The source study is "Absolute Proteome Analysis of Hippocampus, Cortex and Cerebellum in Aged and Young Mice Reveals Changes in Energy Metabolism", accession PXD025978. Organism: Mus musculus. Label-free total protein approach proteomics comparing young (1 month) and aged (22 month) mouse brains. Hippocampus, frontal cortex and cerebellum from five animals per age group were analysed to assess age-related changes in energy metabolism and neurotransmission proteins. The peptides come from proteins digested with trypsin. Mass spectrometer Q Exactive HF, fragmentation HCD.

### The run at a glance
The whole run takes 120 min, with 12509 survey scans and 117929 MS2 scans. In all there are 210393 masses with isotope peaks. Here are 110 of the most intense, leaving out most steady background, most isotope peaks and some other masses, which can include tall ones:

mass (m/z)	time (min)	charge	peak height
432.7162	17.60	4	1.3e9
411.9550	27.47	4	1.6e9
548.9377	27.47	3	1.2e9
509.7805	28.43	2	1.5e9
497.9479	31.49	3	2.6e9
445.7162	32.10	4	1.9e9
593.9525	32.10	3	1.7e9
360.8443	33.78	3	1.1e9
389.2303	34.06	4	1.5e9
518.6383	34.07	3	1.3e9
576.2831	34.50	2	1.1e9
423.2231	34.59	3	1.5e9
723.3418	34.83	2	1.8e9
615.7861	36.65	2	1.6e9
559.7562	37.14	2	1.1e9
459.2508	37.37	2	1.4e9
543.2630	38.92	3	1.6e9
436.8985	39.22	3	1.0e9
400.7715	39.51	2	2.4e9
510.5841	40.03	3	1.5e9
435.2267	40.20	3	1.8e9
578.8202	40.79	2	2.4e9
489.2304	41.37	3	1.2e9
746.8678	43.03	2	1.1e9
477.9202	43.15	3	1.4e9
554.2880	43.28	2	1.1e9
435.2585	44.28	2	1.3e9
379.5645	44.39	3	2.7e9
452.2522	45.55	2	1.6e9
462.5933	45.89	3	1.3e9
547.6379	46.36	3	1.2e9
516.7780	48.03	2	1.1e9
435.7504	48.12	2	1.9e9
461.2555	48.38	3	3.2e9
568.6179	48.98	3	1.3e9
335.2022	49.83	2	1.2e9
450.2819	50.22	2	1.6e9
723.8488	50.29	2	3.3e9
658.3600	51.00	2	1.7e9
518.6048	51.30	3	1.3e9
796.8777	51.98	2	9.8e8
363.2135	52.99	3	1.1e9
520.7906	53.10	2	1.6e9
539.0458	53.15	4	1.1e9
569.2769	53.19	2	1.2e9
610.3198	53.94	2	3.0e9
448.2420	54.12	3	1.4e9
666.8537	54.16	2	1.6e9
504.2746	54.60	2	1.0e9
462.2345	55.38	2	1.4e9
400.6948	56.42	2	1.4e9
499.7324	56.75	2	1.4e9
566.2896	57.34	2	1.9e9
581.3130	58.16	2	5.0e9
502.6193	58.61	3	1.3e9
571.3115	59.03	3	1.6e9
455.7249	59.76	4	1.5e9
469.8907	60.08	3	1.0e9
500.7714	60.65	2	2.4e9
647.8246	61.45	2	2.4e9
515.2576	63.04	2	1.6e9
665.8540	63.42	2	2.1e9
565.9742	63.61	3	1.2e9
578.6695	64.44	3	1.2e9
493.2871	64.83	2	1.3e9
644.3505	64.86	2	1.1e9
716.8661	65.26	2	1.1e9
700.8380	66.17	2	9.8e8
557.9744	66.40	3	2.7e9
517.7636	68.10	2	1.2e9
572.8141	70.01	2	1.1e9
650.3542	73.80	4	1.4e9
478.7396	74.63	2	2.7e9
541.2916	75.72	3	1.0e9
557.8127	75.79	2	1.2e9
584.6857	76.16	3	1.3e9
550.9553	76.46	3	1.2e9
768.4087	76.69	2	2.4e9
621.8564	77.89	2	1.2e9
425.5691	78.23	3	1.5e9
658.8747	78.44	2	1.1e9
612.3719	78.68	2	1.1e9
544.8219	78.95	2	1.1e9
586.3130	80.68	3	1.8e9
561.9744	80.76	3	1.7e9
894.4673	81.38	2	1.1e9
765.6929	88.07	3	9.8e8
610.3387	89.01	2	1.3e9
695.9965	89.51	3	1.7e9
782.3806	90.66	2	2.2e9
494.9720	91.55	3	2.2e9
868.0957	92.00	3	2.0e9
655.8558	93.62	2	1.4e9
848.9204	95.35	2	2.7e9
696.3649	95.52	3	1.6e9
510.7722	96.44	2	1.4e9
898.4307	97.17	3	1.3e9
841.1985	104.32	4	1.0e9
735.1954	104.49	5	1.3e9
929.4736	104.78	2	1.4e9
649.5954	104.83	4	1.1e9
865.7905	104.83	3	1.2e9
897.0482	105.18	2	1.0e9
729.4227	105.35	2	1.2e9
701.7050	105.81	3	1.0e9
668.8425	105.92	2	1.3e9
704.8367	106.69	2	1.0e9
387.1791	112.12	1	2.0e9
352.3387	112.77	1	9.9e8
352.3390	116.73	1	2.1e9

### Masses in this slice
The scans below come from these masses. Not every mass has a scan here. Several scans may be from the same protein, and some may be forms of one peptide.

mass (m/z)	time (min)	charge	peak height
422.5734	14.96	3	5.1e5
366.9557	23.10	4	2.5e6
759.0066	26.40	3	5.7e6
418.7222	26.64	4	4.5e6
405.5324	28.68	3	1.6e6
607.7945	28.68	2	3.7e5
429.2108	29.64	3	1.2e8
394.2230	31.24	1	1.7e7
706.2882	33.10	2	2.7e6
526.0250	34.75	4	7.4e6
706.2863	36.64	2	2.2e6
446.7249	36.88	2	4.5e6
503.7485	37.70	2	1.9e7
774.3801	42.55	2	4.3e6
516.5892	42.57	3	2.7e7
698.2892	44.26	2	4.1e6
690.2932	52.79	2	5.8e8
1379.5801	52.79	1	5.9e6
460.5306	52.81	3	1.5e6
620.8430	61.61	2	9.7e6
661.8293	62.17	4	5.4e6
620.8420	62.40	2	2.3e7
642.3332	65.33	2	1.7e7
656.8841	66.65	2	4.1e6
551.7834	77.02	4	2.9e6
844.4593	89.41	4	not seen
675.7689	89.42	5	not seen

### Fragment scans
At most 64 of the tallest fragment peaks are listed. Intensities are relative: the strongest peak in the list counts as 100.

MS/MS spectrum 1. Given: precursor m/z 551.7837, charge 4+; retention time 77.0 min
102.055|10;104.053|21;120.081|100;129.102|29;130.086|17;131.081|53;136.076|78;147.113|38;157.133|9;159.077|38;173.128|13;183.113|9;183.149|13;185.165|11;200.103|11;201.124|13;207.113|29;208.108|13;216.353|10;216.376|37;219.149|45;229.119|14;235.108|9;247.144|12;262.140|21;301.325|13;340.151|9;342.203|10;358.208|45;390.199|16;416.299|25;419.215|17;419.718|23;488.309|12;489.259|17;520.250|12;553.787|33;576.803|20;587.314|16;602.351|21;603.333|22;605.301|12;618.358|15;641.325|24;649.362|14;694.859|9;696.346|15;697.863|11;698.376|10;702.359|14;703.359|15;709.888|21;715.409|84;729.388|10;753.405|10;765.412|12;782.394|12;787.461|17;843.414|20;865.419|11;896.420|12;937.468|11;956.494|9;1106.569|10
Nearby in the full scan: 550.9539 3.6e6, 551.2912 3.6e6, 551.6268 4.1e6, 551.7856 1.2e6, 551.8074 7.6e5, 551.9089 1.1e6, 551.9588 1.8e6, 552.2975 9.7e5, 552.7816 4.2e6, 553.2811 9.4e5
Peptide: SAAQDLDRMGVMTLPSDLRK 90%
From: Liprin-alpha 4 (Ppfia4, B8QI36)
Interpreted peaks: 147.113 y1 +K, 416.299 y3 +LR, 618.358 y5 +SD, 715.409 y6 +P, 358.208 y6^2, 159.077 b2 +SA, 129.102 y1-H2O, 130.086 y1-NH3, 698.376 y6-NH3, 131.081 a2, 104.053 imm. M

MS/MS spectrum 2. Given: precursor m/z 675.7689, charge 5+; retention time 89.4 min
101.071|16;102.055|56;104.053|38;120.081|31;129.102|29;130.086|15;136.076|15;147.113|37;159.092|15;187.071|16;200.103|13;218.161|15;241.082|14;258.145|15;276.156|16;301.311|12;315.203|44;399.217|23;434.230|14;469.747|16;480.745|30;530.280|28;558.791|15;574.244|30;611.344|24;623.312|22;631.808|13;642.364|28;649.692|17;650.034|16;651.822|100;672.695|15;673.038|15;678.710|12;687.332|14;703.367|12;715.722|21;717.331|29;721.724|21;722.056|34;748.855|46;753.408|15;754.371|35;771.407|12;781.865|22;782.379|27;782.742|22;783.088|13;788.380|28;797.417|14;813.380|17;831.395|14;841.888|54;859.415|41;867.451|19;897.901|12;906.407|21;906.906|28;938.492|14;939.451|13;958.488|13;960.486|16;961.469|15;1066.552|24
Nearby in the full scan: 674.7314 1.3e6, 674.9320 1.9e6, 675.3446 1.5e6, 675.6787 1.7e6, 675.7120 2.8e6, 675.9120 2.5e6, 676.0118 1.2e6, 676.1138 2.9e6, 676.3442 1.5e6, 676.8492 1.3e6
Peptide: GRLIQLSRDATGHVLLTDSELSLQEPMVPAK 90%
From: Liprin-alpha 4 (Ppfia4, B8QI36)
Interpreted peaks: 147.113 y1 +K, 315.203 y3 +PA, 642.364 y6 +PMV, 771.407 y7 +E, 722.056 y20^3, 611.344 b17^3, 649.692 b18^3 +D, 678.710 b19^3 +S, 721.724 b20^3 +E, 129.102 y1-H2O, 130.086 y1-NH3, 753.408 y7-H2O, 754.371 y7-NH3, 101.071 imm. Q, 102.055 imm. E, 104.053 imm. M

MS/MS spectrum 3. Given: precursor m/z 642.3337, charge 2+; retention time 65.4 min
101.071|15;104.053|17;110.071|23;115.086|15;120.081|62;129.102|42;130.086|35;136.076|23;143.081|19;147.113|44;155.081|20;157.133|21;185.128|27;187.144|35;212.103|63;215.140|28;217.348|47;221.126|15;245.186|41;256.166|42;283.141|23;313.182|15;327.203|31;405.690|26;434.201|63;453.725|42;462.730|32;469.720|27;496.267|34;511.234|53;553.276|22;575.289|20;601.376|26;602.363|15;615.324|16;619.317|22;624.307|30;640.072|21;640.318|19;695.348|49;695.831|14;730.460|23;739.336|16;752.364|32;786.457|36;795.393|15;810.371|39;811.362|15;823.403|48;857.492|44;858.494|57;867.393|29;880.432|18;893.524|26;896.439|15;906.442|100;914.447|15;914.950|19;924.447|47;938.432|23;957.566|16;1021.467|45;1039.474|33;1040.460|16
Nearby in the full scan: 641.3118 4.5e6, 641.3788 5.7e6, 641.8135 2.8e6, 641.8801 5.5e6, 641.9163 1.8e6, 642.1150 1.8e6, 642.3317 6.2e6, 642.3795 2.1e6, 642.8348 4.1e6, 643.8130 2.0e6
Peptide: DPRSPDAAGATIL 98%
From: Glutathione hydrolase 7 (Ggt7, Q99JP7)
Interpreted peaks: 245.186 y2 +IL, 553.276 b5, 739.336 b7 +DA, 810.371 b8 +A, 405.690 b8^2, 867.393 b9 +G, 434.201 b9^2, 938.432 b10 +A, 469.720 b10^2, 1039.474 b11 +T, 1021.467 b11-H2O, 511.234 b11-H2O^2, 624.307 int(PRSPDA)

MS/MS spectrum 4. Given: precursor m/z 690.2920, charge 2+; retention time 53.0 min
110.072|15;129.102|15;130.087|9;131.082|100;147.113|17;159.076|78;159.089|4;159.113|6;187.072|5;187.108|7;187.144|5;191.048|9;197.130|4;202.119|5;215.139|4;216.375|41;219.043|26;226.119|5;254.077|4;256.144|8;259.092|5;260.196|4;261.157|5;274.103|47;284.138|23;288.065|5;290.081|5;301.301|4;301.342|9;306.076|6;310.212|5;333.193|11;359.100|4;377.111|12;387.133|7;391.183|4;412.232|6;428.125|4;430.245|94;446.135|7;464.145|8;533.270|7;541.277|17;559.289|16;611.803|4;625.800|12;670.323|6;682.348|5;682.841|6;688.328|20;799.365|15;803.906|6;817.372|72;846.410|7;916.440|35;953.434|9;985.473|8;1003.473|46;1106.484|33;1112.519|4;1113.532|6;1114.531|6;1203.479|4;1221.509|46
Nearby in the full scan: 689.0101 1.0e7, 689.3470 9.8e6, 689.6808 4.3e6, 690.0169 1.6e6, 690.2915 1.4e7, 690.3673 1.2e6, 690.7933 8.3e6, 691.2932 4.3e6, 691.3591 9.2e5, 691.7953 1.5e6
Peptide: SADCSVEEEPWK 99%
From: Excitatory amino acid transporter 2 (Slc1a2, P43006)
Interpreted peaks: 147.113 y1 +K, 333.193 y2 +W, 430.245 y3 +P, 559.289 y4 +E, 688.328 y5 +E, 817.372 y6 +E, 916.440 y7 +V, 1003.473 y8 +S, 1106.484 y9 +C, 1221.509 y10 +D, 159.076 b2 +SA, 274.103 b3 +D, 377.111 b4 +C, 464.145 b5 +S, 129.102 y1-H2O, 130.087 y1-NH3, 412.232 y3-H2O, 541.277 y4-H2O, 670.323 y5-H2O, 799.365 y6-H2O, 359.100 b4-H2O, 446.135 b5-H2O, 131.082 a2, 159.113 int(SV-CO), 187.072 int(AD), 187.108 int(SV), 191.048 int(CS), 219.043 int(DC), 256.144 int(PW-CO), 259.092 int(EE), 284.138 int(PW), 288.065 int(DCS-H2O), 290.081 int(ADC), 306.076 int(DCS), 159.089 imm. W

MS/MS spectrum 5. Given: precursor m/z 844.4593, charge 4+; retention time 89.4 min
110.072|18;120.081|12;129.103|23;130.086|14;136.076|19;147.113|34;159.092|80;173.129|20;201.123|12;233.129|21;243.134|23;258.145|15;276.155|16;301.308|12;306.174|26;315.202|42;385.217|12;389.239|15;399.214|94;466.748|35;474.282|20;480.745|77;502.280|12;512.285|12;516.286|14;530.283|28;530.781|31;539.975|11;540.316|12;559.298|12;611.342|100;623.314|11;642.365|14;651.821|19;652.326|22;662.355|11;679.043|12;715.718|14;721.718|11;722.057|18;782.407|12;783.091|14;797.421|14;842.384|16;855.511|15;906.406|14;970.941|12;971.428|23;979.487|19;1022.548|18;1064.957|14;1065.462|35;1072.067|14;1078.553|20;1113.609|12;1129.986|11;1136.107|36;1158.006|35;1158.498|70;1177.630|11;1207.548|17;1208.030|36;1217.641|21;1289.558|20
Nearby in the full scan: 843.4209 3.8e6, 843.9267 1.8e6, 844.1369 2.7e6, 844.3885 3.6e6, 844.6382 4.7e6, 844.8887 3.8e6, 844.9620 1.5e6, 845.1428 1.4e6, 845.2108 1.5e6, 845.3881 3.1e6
Same neutral mass as scan 2, in a different charge state and at about the same time. Recurring here: that scan's b20^3, y1, y3, y6 and y20^3.
Peptide: GRLIQLSRDATGHVLLTDSELSLQEPMVPAK 60%
From: Liprin-alpha 4 (Ppfia4, B8QI36), if the peptide is right
Interpreted peaks: 147.113 y1 +K, 315.202 y3 +PA, 642.365 y6 +PMV, 722.057 y20^3, 502.280 b14^3, 539.975 b15^3 +L, 721.718 b20^3, 129.103 y1-H2O, 130.086 y1-NH3, 201.123 y2-NH3, 662.355 y12-H2O^2, 110.072 imm. H
Probably mixed in: RAFVHWYVGEGMEEGEFSEAREDMAALEK (4+, m/z 844.14): 276.155 y2, 389.239 y3, 474.282 b4, 611.342 b5, 797.421 b6

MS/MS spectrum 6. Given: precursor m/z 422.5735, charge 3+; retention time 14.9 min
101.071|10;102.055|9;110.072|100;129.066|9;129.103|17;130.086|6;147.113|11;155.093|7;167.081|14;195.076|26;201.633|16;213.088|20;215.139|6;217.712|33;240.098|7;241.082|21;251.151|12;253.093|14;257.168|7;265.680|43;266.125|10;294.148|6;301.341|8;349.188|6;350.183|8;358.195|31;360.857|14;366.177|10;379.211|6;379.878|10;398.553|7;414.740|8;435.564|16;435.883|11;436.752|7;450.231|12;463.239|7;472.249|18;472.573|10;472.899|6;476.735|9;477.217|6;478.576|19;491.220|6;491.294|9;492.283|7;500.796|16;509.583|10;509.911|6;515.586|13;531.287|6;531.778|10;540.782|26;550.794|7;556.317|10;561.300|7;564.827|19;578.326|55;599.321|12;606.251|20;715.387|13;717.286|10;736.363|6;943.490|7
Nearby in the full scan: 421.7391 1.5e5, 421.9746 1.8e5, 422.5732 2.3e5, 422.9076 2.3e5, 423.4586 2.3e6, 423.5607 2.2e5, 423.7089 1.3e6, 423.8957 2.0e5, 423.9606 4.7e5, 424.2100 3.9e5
Peptide: HQLLEDARRK 99%
From: Liprin-alpha 4 (Ppfia4, B8QI36)
Interpreted peaks: 147.113 y1 +K, 265.680 y4^2 +ARR, 500.796 y8^2, 564.827 y9^2 +Q, 266.125 b2 +HQ, 379.211 b3 +L, 736.363 b6 +LED, 129.103 y1-H2O, 130.086 y1-NH3, 257.168 y4-NH3^2, 492.283 y8-NH3^2, 556.317 y9-NH3^2, 101.071 imm. Q, 102.055 imm. E, 110.072 imm. H

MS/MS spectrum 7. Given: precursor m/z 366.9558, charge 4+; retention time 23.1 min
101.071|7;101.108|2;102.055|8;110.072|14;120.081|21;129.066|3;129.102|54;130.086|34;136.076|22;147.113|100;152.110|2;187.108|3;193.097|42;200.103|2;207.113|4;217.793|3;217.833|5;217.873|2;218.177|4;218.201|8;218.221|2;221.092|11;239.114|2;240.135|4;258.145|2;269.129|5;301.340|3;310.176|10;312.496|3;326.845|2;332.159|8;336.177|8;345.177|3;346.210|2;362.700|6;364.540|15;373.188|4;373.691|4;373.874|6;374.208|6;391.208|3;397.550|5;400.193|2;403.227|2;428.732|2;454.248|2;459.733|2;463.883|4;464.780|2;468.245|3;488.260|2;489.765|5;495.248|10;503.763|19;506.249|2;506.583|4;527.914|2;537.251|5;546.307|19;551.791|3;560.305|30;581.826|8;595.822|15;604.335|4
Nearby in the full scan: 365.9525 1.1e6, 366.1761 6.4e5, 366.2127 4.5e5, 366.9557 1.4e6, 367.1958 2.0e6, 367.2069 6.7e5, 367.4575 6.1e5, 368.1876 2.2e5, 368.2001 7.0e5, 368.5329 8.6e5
Peptide: HQRDLREALAQK 98%
From: Liprin-alpha 4 (Ppfia4, B8QI36)
Interpreted peaks: 147.113 y1 +K, 346.210 y3 +AQ, 464.780 y8^2, 537.251 b4, 269.129 b4^2, 468.245 b7^2 +LRE, 312.496 b7^3, 503.763 b8^2 +A, 336.177 b8^3, 560.305 b9^2 +L, 373.874 b9^3, 595.822 b10^2 +A, 397.550 b10^3, 129.102 y1-H2O, 130.086 y1-NH3, 258.145 y2-NH3, 459.733 b7-NH3^2, 495.248 b8-NH3^2, 551.791 b9-NH3^2, 362.700 prec-NH3^4, 200.103 int(AQ), 400.193 int(QRD), 101.071 imm. Q, 101.108 imm. K, 102.055 imm. E, 110.072 imm. H, 374.208 b9^3 iso1

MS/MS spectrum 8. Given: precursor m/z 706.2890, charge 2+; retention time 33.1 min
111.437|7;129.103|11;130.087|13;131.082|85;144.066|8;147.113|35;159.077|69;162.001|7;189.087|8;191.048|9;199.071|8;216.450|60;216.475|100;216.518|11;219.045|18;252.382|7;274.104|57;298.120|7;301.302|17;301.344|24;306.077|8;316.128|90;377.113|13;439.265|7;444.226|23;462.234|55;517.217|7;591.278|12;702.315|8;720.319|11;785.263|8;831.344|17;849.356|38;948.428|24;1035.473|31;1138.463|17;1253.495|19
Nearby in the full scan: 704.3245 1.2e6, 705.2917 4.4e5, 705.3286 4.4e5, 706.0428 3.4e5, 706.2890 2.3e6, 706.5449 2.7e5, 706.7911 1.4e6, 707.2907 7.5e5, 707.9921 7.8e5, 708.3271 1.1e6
Compared with scan 4, this peptide measures about 31.99 Da heavier. Shared peaks include scan 4's b2, b3, b4 and y1. Shifted by that mass: scan 4's y3 to 462.234, y4 to 591.278, y5 to 720.319, y6 to 849.356, y7 to 948.428.
Peptide: SADCSVEEEPW[Dioxidation]K 90%
From: Excitatory amino acid transporter 2 (Slc1a2, P43006)
Interpreted peaks: 147.113 y1 +K, 462.234 y3 +PW[Dioxidation], 591.278 y4 +E, 720.319 y5 +E, 849.356 y6 +E, 948.428 y7 +V, 1035.473 y8 +S, 1138.463 y9 +C, 1253.495 y10 +D, 159.077 b2 +SA, 274.104 b3 +D, 377.113 b4 +C, 129.103 y1-H2O, 130.087 y1-NH3, 444.226 y3-H2O, 702.315 y5-H2O, 831.344 y6-H2O, 131.082 a2, 191.048 int(CS), 219.045 int(DC), 306.077 int(DCS), 316.128 int(PW[Dioxidation])

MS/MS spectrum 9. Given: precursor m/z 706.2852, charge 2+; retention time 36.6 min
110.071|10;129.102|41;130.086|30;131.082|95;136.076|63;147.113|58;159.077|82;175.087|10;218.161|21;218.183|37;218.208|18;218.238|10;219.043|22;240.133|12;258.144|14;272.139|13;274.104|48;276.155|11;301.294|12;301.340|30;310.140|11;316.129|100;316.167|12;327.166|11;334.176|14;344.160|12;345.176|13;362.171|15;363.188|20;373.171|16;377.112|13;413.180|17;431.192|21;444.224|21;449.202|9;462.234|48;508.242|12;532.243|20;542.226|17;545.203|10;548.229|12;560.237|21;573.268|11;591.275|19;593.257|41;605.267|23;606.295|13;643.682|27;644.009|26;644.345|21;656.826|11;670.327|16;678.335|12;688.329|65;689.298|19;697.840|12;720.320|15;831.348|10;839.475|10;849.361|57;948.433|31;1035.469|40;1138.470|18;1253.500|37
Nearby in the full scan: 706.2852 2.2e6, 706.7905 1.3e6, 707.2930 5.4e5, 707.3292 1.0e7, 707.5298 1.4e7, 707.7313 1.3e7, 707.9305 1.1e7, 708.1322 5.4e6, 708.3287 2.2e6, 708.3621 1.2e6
Same precursor as scan 8, but 4 min later. Recurring here: scan 8's y3, y4, y5, y6, y7, y8, y9 and y10.
Peptide: SADCSVEEEPW[Dioxidation]K 85%
From: Excitatory amino acid transporter 2 (Slc1a2, P43006)
Interpreted peaks: 147.113 y1 +K, 462.234 y3 +PW[Dioxidation], 591.275 y4 +E, 720.320 y5 +E, 849.361 y6 +E, 948.433 y7 +V, 1035.469 y8 +S, 1138.470 y9 +C, 1253.500 y10 +D, 159.077 b2 +SA, 274.104 b3 +D, 377.112 b4 +C, 129.102 y1-H2O, 130.086 y1-NH3, 444.224 y3-H2O, 573.268 y4-H2O, 831.348 y6-H2O, 545.203 b6-H2O, 131.082 a2

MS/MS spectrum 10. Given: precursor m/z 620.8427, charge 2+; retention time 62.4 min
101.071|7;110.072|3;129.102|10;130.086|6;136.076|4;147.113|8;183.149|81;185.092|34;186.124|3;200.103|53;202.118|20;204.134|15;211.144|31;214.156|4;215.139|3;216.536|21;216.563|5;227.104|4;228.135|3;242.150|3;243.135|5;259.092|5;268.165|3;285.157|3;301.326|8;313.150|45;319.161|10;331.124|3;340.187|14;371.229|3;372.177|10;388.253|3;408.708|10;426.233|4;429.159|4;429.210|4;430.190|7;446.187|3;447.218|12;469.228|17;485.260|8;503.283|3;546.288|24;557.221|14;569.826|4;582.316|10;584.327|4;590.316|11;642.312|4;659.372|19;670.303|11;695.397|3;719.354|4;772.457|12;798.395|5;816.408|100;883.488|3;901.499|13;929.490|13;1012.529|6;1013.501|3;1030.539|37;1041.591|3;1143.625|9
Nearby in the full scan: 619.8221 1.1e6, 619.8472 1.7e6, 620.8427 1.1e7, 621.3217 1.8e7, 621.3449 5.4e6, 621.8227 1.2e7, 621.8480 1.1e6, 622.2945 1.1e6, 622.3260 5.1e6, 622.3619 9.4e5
Peptide: LEPELQSLSPK 70%
From: SPATA31 subfamily H, pseudogene 1 (Spata31h-ps1, A0ABA7IXD6), if the peptide is right
Interpreted peaks: 147.113 y1 +K, 659.372 y6, 772.457 y7 +L, 901.499 y8 +E, 243.135 b2 +LE, 340.187 b3 +P, 469.228 b4 +E, 582.316 b5 +L, 129.102 y1-H2O, 130.086 y1-NH3, 883.488 y8-H2O, 215.139 a2, 101.071 imm. Q

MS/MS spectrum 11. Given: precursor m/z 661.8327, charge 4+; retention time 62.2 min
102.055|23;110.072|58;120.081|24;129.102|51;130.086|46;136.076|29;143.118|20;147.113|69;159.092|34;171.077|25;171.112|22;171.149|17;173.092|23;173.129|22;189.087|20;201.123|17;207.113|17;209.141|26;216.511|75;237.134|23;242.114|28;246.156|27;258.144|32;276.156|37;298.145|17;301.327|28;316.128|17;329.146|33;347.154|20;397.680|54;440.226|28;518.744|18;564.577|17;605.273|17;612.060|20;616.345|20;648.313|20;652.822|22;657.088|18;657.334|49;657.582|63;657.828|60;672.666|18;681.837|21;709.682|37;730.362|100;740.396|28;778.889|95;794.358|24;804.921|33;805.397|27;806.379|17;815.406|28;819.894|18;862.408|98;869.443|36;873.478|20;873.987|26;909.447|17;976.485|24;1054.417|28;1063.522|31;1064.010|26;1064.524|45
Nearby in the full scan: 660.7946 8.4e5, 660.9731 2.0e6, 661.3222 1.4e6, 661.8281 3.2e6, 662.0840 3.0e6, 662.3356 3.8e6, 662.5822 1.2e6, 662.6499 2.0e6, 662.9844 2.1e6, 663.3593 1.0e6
Peptide: AEERHGNIEEHLRQLEGQLEEK 90%
From: Liprin-alpha 4 (Ppfia4, B8QI36)
Interpreted peaks: 147.113 y1 +K, 276.156 y2 +E, 740.396 y12^2, 804.921 y13^2 +E, 869.443 y14^2 +E, 815.406 y20^3, 794.358 b7, 397.680 b7^2, 518.744 b9^2 +IE, 1064.010 b18^2, 709.682 b18^3, 129.102 y1-H2O, 130.086 y1-NH3, 258.144 y2-H2O, 605.273 b5-H2O, 173.092 a2, 657.334 prec-H2O^4, 657.582 prec-NH3^4, 102.055 imm. E, 110.072 imm. H, 657.828 prec-NH3^4 iso1

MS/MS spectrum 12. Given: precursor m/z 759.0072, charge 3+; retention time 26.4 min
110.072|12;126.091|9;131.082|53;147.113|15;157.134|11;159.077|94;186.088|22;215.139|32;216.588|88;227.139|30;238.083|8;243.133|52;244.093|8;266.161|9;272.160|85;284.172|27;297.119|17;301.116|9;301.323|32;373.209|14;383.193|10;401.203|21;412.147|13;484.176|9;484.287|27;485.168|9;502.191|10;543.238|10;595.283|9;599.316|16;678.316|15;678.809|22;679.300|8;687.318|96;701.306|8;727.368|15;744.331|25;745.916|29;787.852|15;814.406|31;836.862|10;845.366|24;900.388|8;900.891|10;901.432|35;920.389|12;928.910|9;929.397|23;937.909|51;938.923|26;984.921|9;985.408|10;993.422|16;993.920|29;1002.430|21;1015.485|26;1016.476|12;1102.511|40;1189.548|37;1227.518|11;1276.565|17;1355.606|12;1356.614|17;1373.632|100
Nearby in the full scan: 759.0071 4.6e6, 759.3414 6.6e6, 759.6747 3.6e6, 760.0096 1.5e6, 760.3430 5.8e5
Peptide: SALEGQDSNPSSSNSSQDSLHK 99%
From: Liprin-alpha 4 (Ppfia4, B8QI36)
Interpreted peaks: 147.113 y1 +K, 284.172 y2 +H, 484.287 y4 +SL, 599.316 y5 +D, 727.368 y6 +Q, 814.406 y7 +S, 901.432 y8 +S, 1015.485 y9 +N, 1102.511 y10 +S, 1189.548 y11 +S, 595.283 y11^2, 1276.565 y12 +S, 1373.632 y13 +P, 687.318 y13^2, 744.331 y14^2 +N, 787.852 y15^2 +S, 845.366 y16^2 +D, 937.909 y18^2 +GQ, 1002.430 y19^2 +E, 159.077 b2 +SA, 272.160 b3 +L, 401.203 b4 +E, 701.306 b7 +GQD, 266.161 y2-H2O, 543.238 y10-NH3^2, 1355.606 y13-H2O, 1356.614 y13-NH3, 678.316 y13-H2O^2, 678.809 y13-NH3^2, 836.862 y16-NH3^2, 900.388 y17-H2O^2, 900.891 y17-NH3^2, 928.910 y18-H2O^2, 929.397 y18-NH3^2, 993.422 y19-H2O^2, 993.920 y19-NH3^2, 383.193 b4-H2O, 131.082 a2, 373.209 a4, 186.088 int(GQ), 215.139 int(LE-CO), 243.133 int(LE), 244.093 int(QD), 301.116 int(GQD), 110.072 imm. H

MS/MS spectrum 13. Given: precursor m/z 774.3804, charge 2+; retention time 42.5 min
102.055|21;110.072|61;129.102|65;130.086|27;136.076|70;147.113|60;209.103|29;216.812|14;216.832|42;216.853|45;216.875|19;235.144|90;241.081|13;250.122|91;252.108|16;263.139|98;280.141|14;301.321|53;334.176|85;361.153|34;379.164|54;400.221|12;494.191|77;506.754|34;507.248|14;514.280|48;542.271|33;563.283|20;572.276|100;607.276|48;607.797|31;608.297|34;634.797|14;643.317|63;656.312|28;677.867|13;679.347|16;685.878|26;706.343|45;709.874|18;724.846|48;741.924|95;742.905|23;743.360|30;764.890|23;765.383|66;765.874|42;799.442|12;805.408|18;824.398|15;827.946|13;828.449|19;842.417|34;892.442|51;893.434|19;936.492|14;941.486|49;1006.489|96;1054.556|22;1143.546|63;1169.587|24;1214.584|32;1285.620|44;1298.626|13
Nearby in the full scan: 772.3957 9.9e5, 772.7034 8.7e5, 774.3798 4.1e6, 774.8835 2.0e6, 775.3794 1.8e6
Peptide: VYAAHNSVVIDECK 99%
From: Excitatory amino acid transporter 2 (Slc1a2, P43006)
Interpreted peaks: 147.113 y1 +K, 250.122 y2 +C, 379.164 y3 +E, 494.191 y4 +D, 607.276 y5 +I, 706.343 y6 +V, 805.408 y7 +V, 892.442 y8 +S, 1006.489 y9 +N, 1143.546 y10 +H, 572.276 y10^2, 1214.584 y11 +A, 607.797 y11^2, 1285.620 y12 +A, 643.317 y12^2, 724.846 y13^2 +Y, 263.139 b2 +VY, 334.176 b3 +A, 542.271 b5 +AH, 656.312 b6 +N, 842.417 b8 +SV, 941.486 b9 +V, 1054.556 b10 +I, 1169.587 b11 +D, 1298.626 b12 +E, 129.102 y1-H2O, 130.086 y1-NH3, 361.153 y3-H2O, 634.797 y12-NH3^2, 824.398 b8-H2O, 235.144 a2, 514.280 a5, 765.383 prec-H2O^2, 765.874 prec-NH3^2, 209.103 int(AH), 252.108 int(HN), 280.141 int(AAH), 400.221 int(NSVV), 102.055 imm. E, 110.072 imm. H, 136.076 imm. Y, 608.297 y11^2 iso1

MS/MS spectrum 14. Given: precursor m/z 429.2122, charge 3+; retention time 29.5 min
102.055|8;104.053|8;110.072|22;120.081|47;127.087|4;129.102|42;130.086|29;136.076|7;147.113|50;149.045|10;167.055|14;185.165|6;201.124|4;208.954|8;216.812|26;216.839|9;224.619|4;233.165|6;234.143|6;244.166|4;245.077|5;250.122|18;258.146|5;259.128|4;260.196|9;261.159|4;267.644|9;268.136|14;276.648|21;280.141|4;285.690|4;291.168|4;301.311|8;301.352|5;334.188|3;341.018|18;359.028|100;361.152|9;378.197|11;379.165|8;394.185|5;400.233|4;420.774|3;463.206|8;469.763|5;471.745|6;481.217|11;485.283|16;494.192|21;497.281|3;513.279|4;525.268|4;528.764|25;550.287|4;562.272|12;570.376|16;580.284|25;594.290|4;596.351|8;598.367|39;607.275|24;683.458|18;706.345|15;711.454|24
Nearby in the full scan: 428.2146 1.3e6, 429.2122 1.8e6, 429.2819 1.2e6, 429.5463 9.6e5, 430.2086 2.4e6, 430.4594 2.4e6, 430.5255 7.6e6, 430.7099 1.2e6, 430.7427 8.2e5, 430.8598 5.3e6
Compared with scan 13, this peptide measures about 262.13 Da lighter. Shared peaks include that scan's y1, y2, y3, y4, y5 and y6. Moved by the same mass: that scan's b5 to 280.141 (b3 here), b6 to 394.185 (b4 here), b8 to 580.284 (b6 here).
Peptide: AAHNSVVIDECK 99%
From: Excitatory amino acid transporter 2 (Slc1a2, P43006)
Interpreted peaks: 147.113 y1 +K, 250.122 y2 +C, 379.165 y3 +E, 494.192 y4 +D, 607.275 y5 +I, 706.345 y6 +V, 280.141 b3 +AAH, 394.185 b4 +N, 481.217 b5 +S, 580.284 b6 +V, 129.102 y1-H2O, 130.086 y1-NH3, 361.152 y3-H2O, 463.206 b5-H2O, 562.272 b6-H2O, 102.055 imm. E, 110.072 imm. H

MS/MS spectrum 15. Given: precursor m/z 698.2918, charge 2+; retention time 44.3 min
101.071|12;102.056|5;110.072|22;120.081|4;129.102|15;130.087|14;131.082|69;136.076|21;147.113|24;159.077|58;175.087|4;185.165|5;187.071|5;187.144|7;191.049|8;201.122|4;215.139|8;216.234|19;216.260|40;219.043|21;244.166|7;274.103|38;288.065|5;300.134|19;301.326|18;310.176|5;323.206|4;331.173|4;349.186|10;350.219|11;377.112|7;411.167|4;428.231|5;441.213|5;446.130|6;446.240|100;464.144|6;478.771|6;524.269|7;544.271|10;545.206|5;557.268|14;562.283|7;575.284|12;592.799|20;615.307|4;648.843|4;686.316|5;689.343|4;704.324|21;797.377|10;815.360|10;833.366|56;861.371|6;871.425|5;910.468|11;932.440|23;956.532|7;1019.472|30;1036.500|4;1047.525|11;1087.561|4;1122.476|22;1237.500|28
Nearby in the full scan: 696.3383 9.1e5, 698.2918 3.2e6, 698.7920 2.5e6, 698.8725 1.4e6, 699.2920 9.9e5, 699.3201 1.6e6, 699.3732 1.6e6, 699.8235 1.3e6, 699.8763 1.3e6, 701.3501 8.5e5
Against scan 4, the neutral mass is about 16.00 Da heavier. The peaks in common include that scan's b2, b3, b4, b5 and y1. Moved by the same mass: scan 4's y2 to 349.186, y3 to 446.240, y4 to 575.284, y5 to 704.324, y6 to 833.366.
Peptide: SADCSVEEEPW[Oxidation]K 70%
From: Excitatory amino acid transporter 2 (Slc1a2, P43006), if the peptide is right
Interpreted peaks: 147.113 y1 +K, 349.186 y2 +W[Oxidation], 446.240 y3 +P, 575.284 y4 +E, 704.324 y5 +E, 833.366 y6 +E, 932.440 y7 +V, 1019.472 y8 +S, 1122.476 y9 +C, 1237.500 y10 +D, 159.077 b2 +SA, 274.103 b3 +D, 377.112 b4 +C, 464.144 b5 +S, 129.102 y1-H2O, 130.087 y1-NH3, 428.231 y3-H2O, 557.268 y4-H2O, 686.316 y5-H2O, 815.360 y6-H2O, 446.130 b5-H2O, 545.206 b6-H2O, 131.082 a2, 187.071 int(AD), 191.049 int(CS), 219.043 int(DC), 300.134 int(PW[Oxidation]), 102.056 imm. E

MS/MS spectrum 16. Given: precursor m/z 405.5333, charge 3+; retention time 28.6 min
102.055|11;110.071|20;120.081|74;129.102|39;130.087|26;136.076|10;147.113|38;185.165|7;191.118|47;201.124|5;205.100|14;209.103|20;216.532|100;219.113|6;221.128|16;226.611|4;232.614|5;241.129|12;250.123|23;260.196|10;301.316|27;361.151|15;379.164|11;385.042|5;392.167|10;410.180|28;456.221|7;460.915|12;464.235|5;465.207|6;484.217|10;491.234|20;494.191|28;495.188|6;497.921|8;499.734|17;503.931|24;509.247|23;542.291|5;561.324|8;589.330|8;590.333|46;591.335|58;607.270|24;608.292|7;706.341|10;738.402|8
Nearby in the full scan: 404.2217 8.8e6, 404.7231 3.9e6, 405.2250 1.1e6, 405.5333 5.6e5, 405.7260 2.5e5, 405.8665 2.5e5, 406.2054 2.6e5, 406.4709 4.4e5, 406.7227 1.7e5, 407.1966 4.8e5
Compared with scan 14, this peptide measures about 71.04 Da lighter. Recurring here: scan 14's y1, y2, y3, y4, y5 and y6. Moved by the same mass: scan 14's b3 to 209.103 (b2 here), b5 to 410.180 (b4 here), b6 to 509.247 (b5 here).
Peptide: AHNSVVIDECK 99%
From: Excitatory amino acid transporter 2 (Slc1a2, P43006)
Interpreted peaks: 147.113 y1 +K, 250.123 y2 +C, 379.164 y3 +E, 494.191 y4 +D, 607.270 y5 +I, 706.341 y6 +V, 209.103 b2 +AH, 410.180 b4 +NS, 509.247 b5 +V, 129.102 y1-H2O, 130.087 y1-NH3, 361.151 y3-H2O, 392.167 b4-H2O, 491.234 b5-H2O, 102.055 imm. E, 110.071 imm. H

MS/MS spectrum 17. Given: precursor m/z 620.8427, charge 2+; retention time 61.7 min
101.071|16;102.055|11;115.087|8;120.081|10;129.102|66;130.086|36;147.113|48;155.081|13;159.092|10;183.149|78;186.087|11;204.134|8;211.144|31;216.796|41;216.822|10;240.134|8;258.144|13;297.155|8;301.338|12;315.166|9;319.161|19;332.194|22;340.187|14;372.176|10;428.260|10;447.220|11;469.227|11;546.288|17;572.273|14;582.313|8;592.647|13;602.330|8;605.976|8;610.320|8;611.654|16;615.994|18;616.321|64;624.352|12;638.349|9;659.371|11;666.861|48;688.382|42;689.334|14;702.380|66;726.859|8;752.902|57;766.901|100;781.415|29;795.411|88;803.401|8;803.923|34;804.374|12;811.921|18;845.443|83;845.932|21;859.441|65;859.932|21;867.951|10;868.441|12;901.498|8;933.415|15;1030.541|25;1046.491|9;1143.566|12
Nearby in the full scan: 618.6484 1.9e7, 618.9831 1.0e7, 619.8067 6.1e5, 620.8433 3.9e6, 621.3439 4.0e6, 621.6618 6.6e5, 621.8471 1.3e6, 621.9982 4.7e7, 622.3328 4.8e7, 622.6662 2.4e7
Peptide: LPEELQSLSPK 15%; alternatively LEPELQSLSPK 15%
Two adjacent residues could be the other way round.
Interpreted peaks, assuming the first: 147.113 y1 +K, 659.371 y6, 901.498 y8 +EL, 1030.541 y9 +E, 211.144 b2 +LP, 340.187 b3 +E, 469.227 b4 +E, 582.313 b5 +L, 129.102 y1-H2O, 130.086 y1-NH3, 183.149 a2, 101.071 imm. Q, 102.055 imm. E

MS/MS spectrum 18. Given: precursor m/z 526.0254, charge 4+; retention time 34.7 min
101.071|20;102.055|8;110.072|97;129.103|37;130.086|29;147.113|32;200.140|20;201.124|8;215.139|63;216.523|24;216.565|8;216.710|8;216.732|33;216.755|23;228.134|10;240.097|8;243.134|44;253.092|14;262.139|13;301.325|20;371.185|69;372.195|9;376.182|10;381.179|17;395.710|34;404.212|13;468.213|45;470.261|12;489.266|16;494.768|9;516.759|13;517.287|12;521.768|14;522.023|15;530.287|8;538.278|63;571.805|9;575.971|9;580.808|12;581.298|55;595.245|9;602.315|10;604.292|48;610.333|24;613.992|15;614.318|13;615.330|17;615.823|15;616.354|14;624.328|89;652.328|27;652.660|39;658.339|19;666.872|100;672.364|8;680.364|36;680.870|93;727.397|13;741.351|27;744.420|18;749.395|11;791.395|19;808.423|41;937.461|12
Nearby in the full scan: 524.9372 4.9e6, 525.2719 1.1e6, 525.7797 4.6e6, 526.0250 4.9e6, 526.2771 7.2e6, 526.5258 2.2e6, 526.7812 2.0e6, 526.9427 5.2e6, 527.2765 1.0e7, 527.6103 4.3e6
Peptide: RYLAAQREATSIHDLNDK 99%
From: Liprin-alpha 4 (Ppfia4, B8QI36)
Interpreted peaks: 147.113 y1 +K, 262.139 y2 +D, 376.182 y3 +N, 489.266 y4 +L, 604.292 y5 +D, 741.351 y6 +H, 494.768 b8^2, 530.287 b9^2 +A, 580.808 b10^2 +T, 624.328 b11^2 +S, 680.870 b12^2 +I, 749.395 b13^2 +H, 538.278 b14^3 +D, 575.971 b15^3 +L, 652.328 b17^3 +ND, 129.103 y1-H2O, 130.086 y1-NH3, 571.805 b10-H2O^2, 200.140 int(LN-CO), 201.124 int(SI), 228.134 int(LN), 253.092 int(HD), 101.071 imm. Q, 102.055 imm. E, 110.072 imm. H, 652.660 b17^3 iso1

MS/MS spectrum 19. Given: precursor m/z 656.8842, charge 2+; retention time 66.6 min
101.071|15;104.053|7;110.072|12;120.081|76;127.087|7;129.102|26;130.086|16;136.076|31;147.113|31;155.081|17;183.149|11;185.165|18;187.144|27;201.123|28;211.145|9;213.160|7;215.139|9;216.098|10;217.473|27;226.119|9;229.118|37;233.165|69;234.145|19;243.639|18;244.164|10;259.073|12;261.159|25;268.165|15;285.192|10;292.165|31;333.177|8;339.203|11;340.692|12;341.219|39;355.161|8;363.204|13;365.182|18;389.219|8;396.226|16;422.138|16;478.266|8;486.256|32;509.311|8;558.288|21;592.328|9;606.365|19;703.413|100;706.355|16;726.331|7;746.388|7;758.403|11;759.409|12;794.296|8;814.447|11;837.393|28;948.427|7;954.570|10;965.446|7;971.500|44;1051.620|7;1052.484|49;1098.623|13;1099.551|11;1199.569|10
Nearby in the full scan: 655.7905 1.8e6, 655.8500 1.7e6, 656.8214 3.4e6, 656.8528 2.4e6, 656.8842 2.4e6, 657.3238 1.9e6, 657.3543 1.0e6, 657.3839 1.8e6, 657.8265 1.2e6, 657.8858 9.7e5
Peptide: TLGPLQPPPAPPK 99%
From: Liprin-alpha 4 (Ppfia4, B8QI36)
Interpreted peaks: 147.113 y1 +K, 244.164 y2 +P, 341.219 y3 +P, 509.311 y5 +PA, 606.365 y6 +P, 703.413 y7 +P, 1098.623 y11, 215.139 b2 +TL, 129.102 y1-H2O, 130.086 y1-NH3, 814.447 y8-NH3, 187.144 a2, 268.165 int(LGP), 292.165 int(PPP), 339.203 int(PLQ), 363.204 int(PPPA), 396.226 int(GPLQ), 101.071 imm. Q

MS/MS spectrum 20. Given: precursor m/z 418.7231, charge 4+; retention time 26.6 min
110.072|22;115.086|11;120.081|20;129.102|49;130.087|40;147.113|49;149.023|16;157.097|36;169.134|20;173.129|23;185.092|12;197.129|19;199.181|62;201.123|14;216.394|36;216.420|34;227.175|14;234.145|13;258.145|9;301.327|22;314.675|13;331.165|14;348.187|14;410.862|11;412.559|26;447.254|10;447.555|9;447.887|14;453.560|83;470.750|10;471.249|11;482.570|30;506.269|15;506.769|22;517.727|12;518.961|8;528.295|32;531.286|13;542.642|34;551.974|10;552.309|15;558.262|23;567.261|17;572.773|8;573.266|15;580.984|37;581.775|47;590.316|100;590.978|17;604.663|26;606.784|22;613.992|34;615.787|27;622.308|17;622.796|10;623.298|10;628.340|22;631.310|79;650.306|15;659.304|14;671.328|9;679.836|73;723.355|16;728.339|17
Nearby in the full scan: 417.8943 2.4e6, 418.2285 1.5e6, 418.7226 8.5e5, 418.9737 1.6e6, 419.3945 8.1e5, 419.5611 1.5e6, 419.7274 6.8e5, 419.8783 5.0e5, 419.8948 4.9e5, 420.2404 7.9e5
Peptide: LLSPVSREENREDK 90%
From: Liprin-alpha 4 (Ppfia4, B8QI36)
Interpreted peaks: 147.113 y1 +K, 331.165 y5^2, 581.775 y9^2, 631.310 y10^2 +V, 679.836 y11^2 +P, 453.560 y11^3, 723.355 y12^2 +S, 482.570 y12^3, 227.175 b2 +LL, 129.102 y1-H2O, 130.087 y1-NH3, 572.773 y9-H2O^2, 573.266 y9-NH3^2, 622.308 y10-H2O^2, 622.796 y10-NH3^2, 671.328 y11-NH3^2, 199.181 a2, 623.298 y10-NH3^2 iso1

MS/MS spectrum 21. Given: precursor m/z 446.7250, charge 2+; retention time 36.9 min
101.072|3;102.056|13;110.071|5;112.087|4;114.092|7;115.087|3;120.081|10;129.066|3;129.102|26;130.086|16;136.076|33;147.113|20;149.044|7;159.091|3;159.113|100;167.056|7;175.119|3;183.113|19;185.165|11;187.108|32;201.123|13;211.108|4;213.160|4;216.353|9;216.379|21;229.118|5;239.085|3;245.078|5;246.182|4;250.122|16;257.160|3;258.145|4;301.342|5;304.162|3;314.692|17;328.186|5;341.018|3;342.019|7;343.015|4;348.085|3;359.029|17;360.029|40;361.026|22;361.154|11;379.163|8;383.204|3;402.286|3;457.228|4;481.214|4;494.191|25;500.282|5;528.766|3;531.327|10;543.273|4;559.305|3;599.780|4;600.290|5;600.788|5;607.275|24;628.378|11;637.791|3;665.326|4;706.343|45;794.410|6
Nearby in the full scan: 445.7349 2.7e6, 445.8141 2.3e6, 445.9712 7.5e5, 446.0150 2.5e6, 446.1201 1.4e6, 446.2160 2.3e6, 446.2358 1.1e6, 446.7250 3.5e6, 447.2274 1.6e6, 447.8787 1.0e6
Against scan 16, this peptide measures about 322.14 Da lighter. Shared peaks include scan 16's y1, y2, y3, y4, y5 and y6. Moved by the same mass: that scan's b5 to 187.108 (b2 here).
Peptide: SVVIDECK 99%
From: Excitatory amino acid transporter 2 (Slc1a2, P43006)
Interpreted peaks: 147.113 y1 +K, 250.122 y2 +C, 379.163 y3 +E, 494.191 y4 +D, 607.275 y5 +I, 706.343 y6 +V, 187.108 b2 +SV, 129.102 y1-H2O, 130.086 y1-NH3, 361.154 y3-H2O, 239.085 y4-NH3^2, 159.113 a2, 185.165 int(VI-CO), 201.123 int(ID-CO), 213.160 int(VI), 229.118 int(ID), 245.078 int(DE), 328.186 int(VID), 348.085 int(DEC), 457.228 int(VIDE), 102.056 imm. E

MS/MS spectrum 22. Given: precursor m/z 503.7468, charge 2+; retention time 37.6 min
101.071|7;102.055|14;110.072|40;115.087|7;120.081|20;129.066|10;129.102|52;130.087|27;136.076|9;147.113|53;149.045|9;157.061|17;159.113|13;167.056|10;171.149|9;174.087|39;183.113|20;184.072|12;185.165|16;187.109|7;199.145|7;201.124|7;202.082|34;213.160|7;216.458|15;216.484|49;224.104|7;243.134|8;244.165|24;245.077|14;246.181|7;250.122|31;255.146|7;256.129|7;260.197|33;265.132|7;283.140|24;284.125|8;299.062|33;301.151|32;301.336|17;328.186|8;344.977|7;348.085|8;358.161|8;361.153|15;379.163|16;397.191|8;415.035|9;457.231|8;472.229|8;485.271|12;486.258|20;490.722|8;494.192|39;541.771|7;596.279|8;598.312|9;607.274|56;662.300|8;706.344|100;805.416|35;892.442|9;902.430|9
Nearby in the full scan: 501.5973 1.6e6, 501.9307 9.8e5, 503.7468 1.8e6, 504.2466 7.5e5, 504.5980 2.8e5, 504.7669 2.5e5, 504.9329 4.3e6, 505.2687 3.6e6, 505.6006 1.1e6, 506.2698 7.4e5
Relative to scan 21, this peptide measures about 114.04 Da heavier. Recurring here: scan 21's y1, y2, y3, y4, y5 and y6. Shifted by that mass: scan 21's b2 to 301.151 (b3 here).
Peptide: NSVVIDECK 99%
From: Excitatory amino acid transporter 2 (Slc1a2, P43006)
Interpreted peaks: 147.113 y1 +K, 250.122 y2 +C, 379.163 y3 +E, 494.192 y4 +D, 607.274 y5 +I, 706.344 y6 +V, 805.416 y7 +V, 892.442 y8 +S, 202.082 b2 +NS, 301.151 b3 +V, 129.102 y1-H2O, 130.087 y1-NH3, 361.153 y3-H2O, 184.072 b2-H2O, 283.140 b3-H2O, 284.125 b3-NH3, 174.087 a2, 159.113 int(SV-CO), 171.149 int(VV-CO), 185.165 int(VI-CO), 187.109 int(SV), 199.145 int(VV), 213.160 int(VI), 245.077 int(DE), 328.186 int(VID), 348.085 int(DEC), 358.161 int(IDE), 457.231 int(VIDE), 102.055 imm. E

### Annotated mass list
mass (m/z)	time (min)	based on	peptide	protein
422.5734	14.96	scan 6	HQLLEDARRK	Ppfia4
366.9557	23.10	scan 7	HQRDLREALAQK	Ppfia4
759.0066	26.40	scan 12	SALEGQDSNPSSSNSSQDSLHK	Ppfia4
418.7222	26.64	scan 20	LLSPVSREENREDK	Ppfia4
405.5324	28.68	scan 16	AHNSVVIDECK	Slc1a2
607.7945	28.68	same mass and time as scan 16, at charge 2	AHNSVVIDECK	Slc1a2
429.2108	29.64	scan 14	AAHNSVVIDECK	Slc1a2
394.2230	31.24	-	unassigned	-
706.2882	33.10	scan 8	SADCSVEEEPW[Dioxidation]K	Slc1a2
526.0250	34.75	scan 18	RYLAAQREATSIHDLNDK	Ppfia4
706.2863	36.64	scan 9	SADCSVEEEPW[Dioxidation]K	Slc1a2
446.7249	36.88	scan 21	SVVIDECK	Slc1a2
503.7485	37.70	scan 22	NSVVIDECK	Slc1a2
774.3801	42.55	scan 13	VYAAHNSVVIDECK	Slc1a2
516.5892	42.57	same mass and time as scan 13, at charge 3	VYAAHNSVVIDECK	Slc1a2
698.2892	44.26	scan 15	SADCSVEEEPW[Oxidation]K (uncertain)	Slc1a2, if the peptide is right
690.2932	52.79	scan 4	SADCSVEEEPWK	Slc1a2
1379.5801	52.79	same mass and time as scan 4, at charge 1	SADCSVEEEPWK	Slc1a2
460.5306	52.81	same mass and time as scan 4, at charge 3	SADCSVEEEPWK	Slc1a2
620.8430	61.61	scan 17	LPEELQSLSPK (only a guess)	-
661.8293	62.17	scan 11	AEERHGNIEEHLRQLEGQLEEK	Ppfia4
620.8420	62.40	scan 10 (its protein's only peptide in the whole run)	LEPELQSLSPK (uncertain)	Spata31h-ps1, if the peptide is right (rests on one peptide)
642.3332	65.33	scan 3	DPRSPDAAGATIL	Ggt7
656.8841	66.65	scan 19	TLGPLQPPPAPPK	Ppfia4
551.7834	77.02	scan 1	SAAQDLDRMGVMTLPSDLRK	Ppfia4
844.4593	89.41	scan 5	GRLIQLSRDATGHVLLTDSELSLQEPMVPAK (uncertain)	Ppfia4, if the peptide is right
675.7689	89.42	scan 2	GRLIQLSRDATGHVLLTDSELSLQEPMVPAK	Ppfia4

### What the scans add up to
- Scans 1, 2, 6, 7, 11, 12, 18, 19 and 20: 9 peptides of Liprin-alpha 4 (Ppfia4, B8QI36). These scans cover residues 280-291, 304-321, 381-402, 656-675, 680-693, 726-747, 768-798, 813-822 and 1151-1163 of its 1187 residues. Scan 5 may belong here too.
- Scans 4, 8, 9, 13, 14, 16, 21 and 22: 6 peptides of Excitatory amino acid transporter 2 (Slc1a2, P43006). These scans cover residues 536-549 and 558-569 of its 572 residues. Scan 15 may belong here too.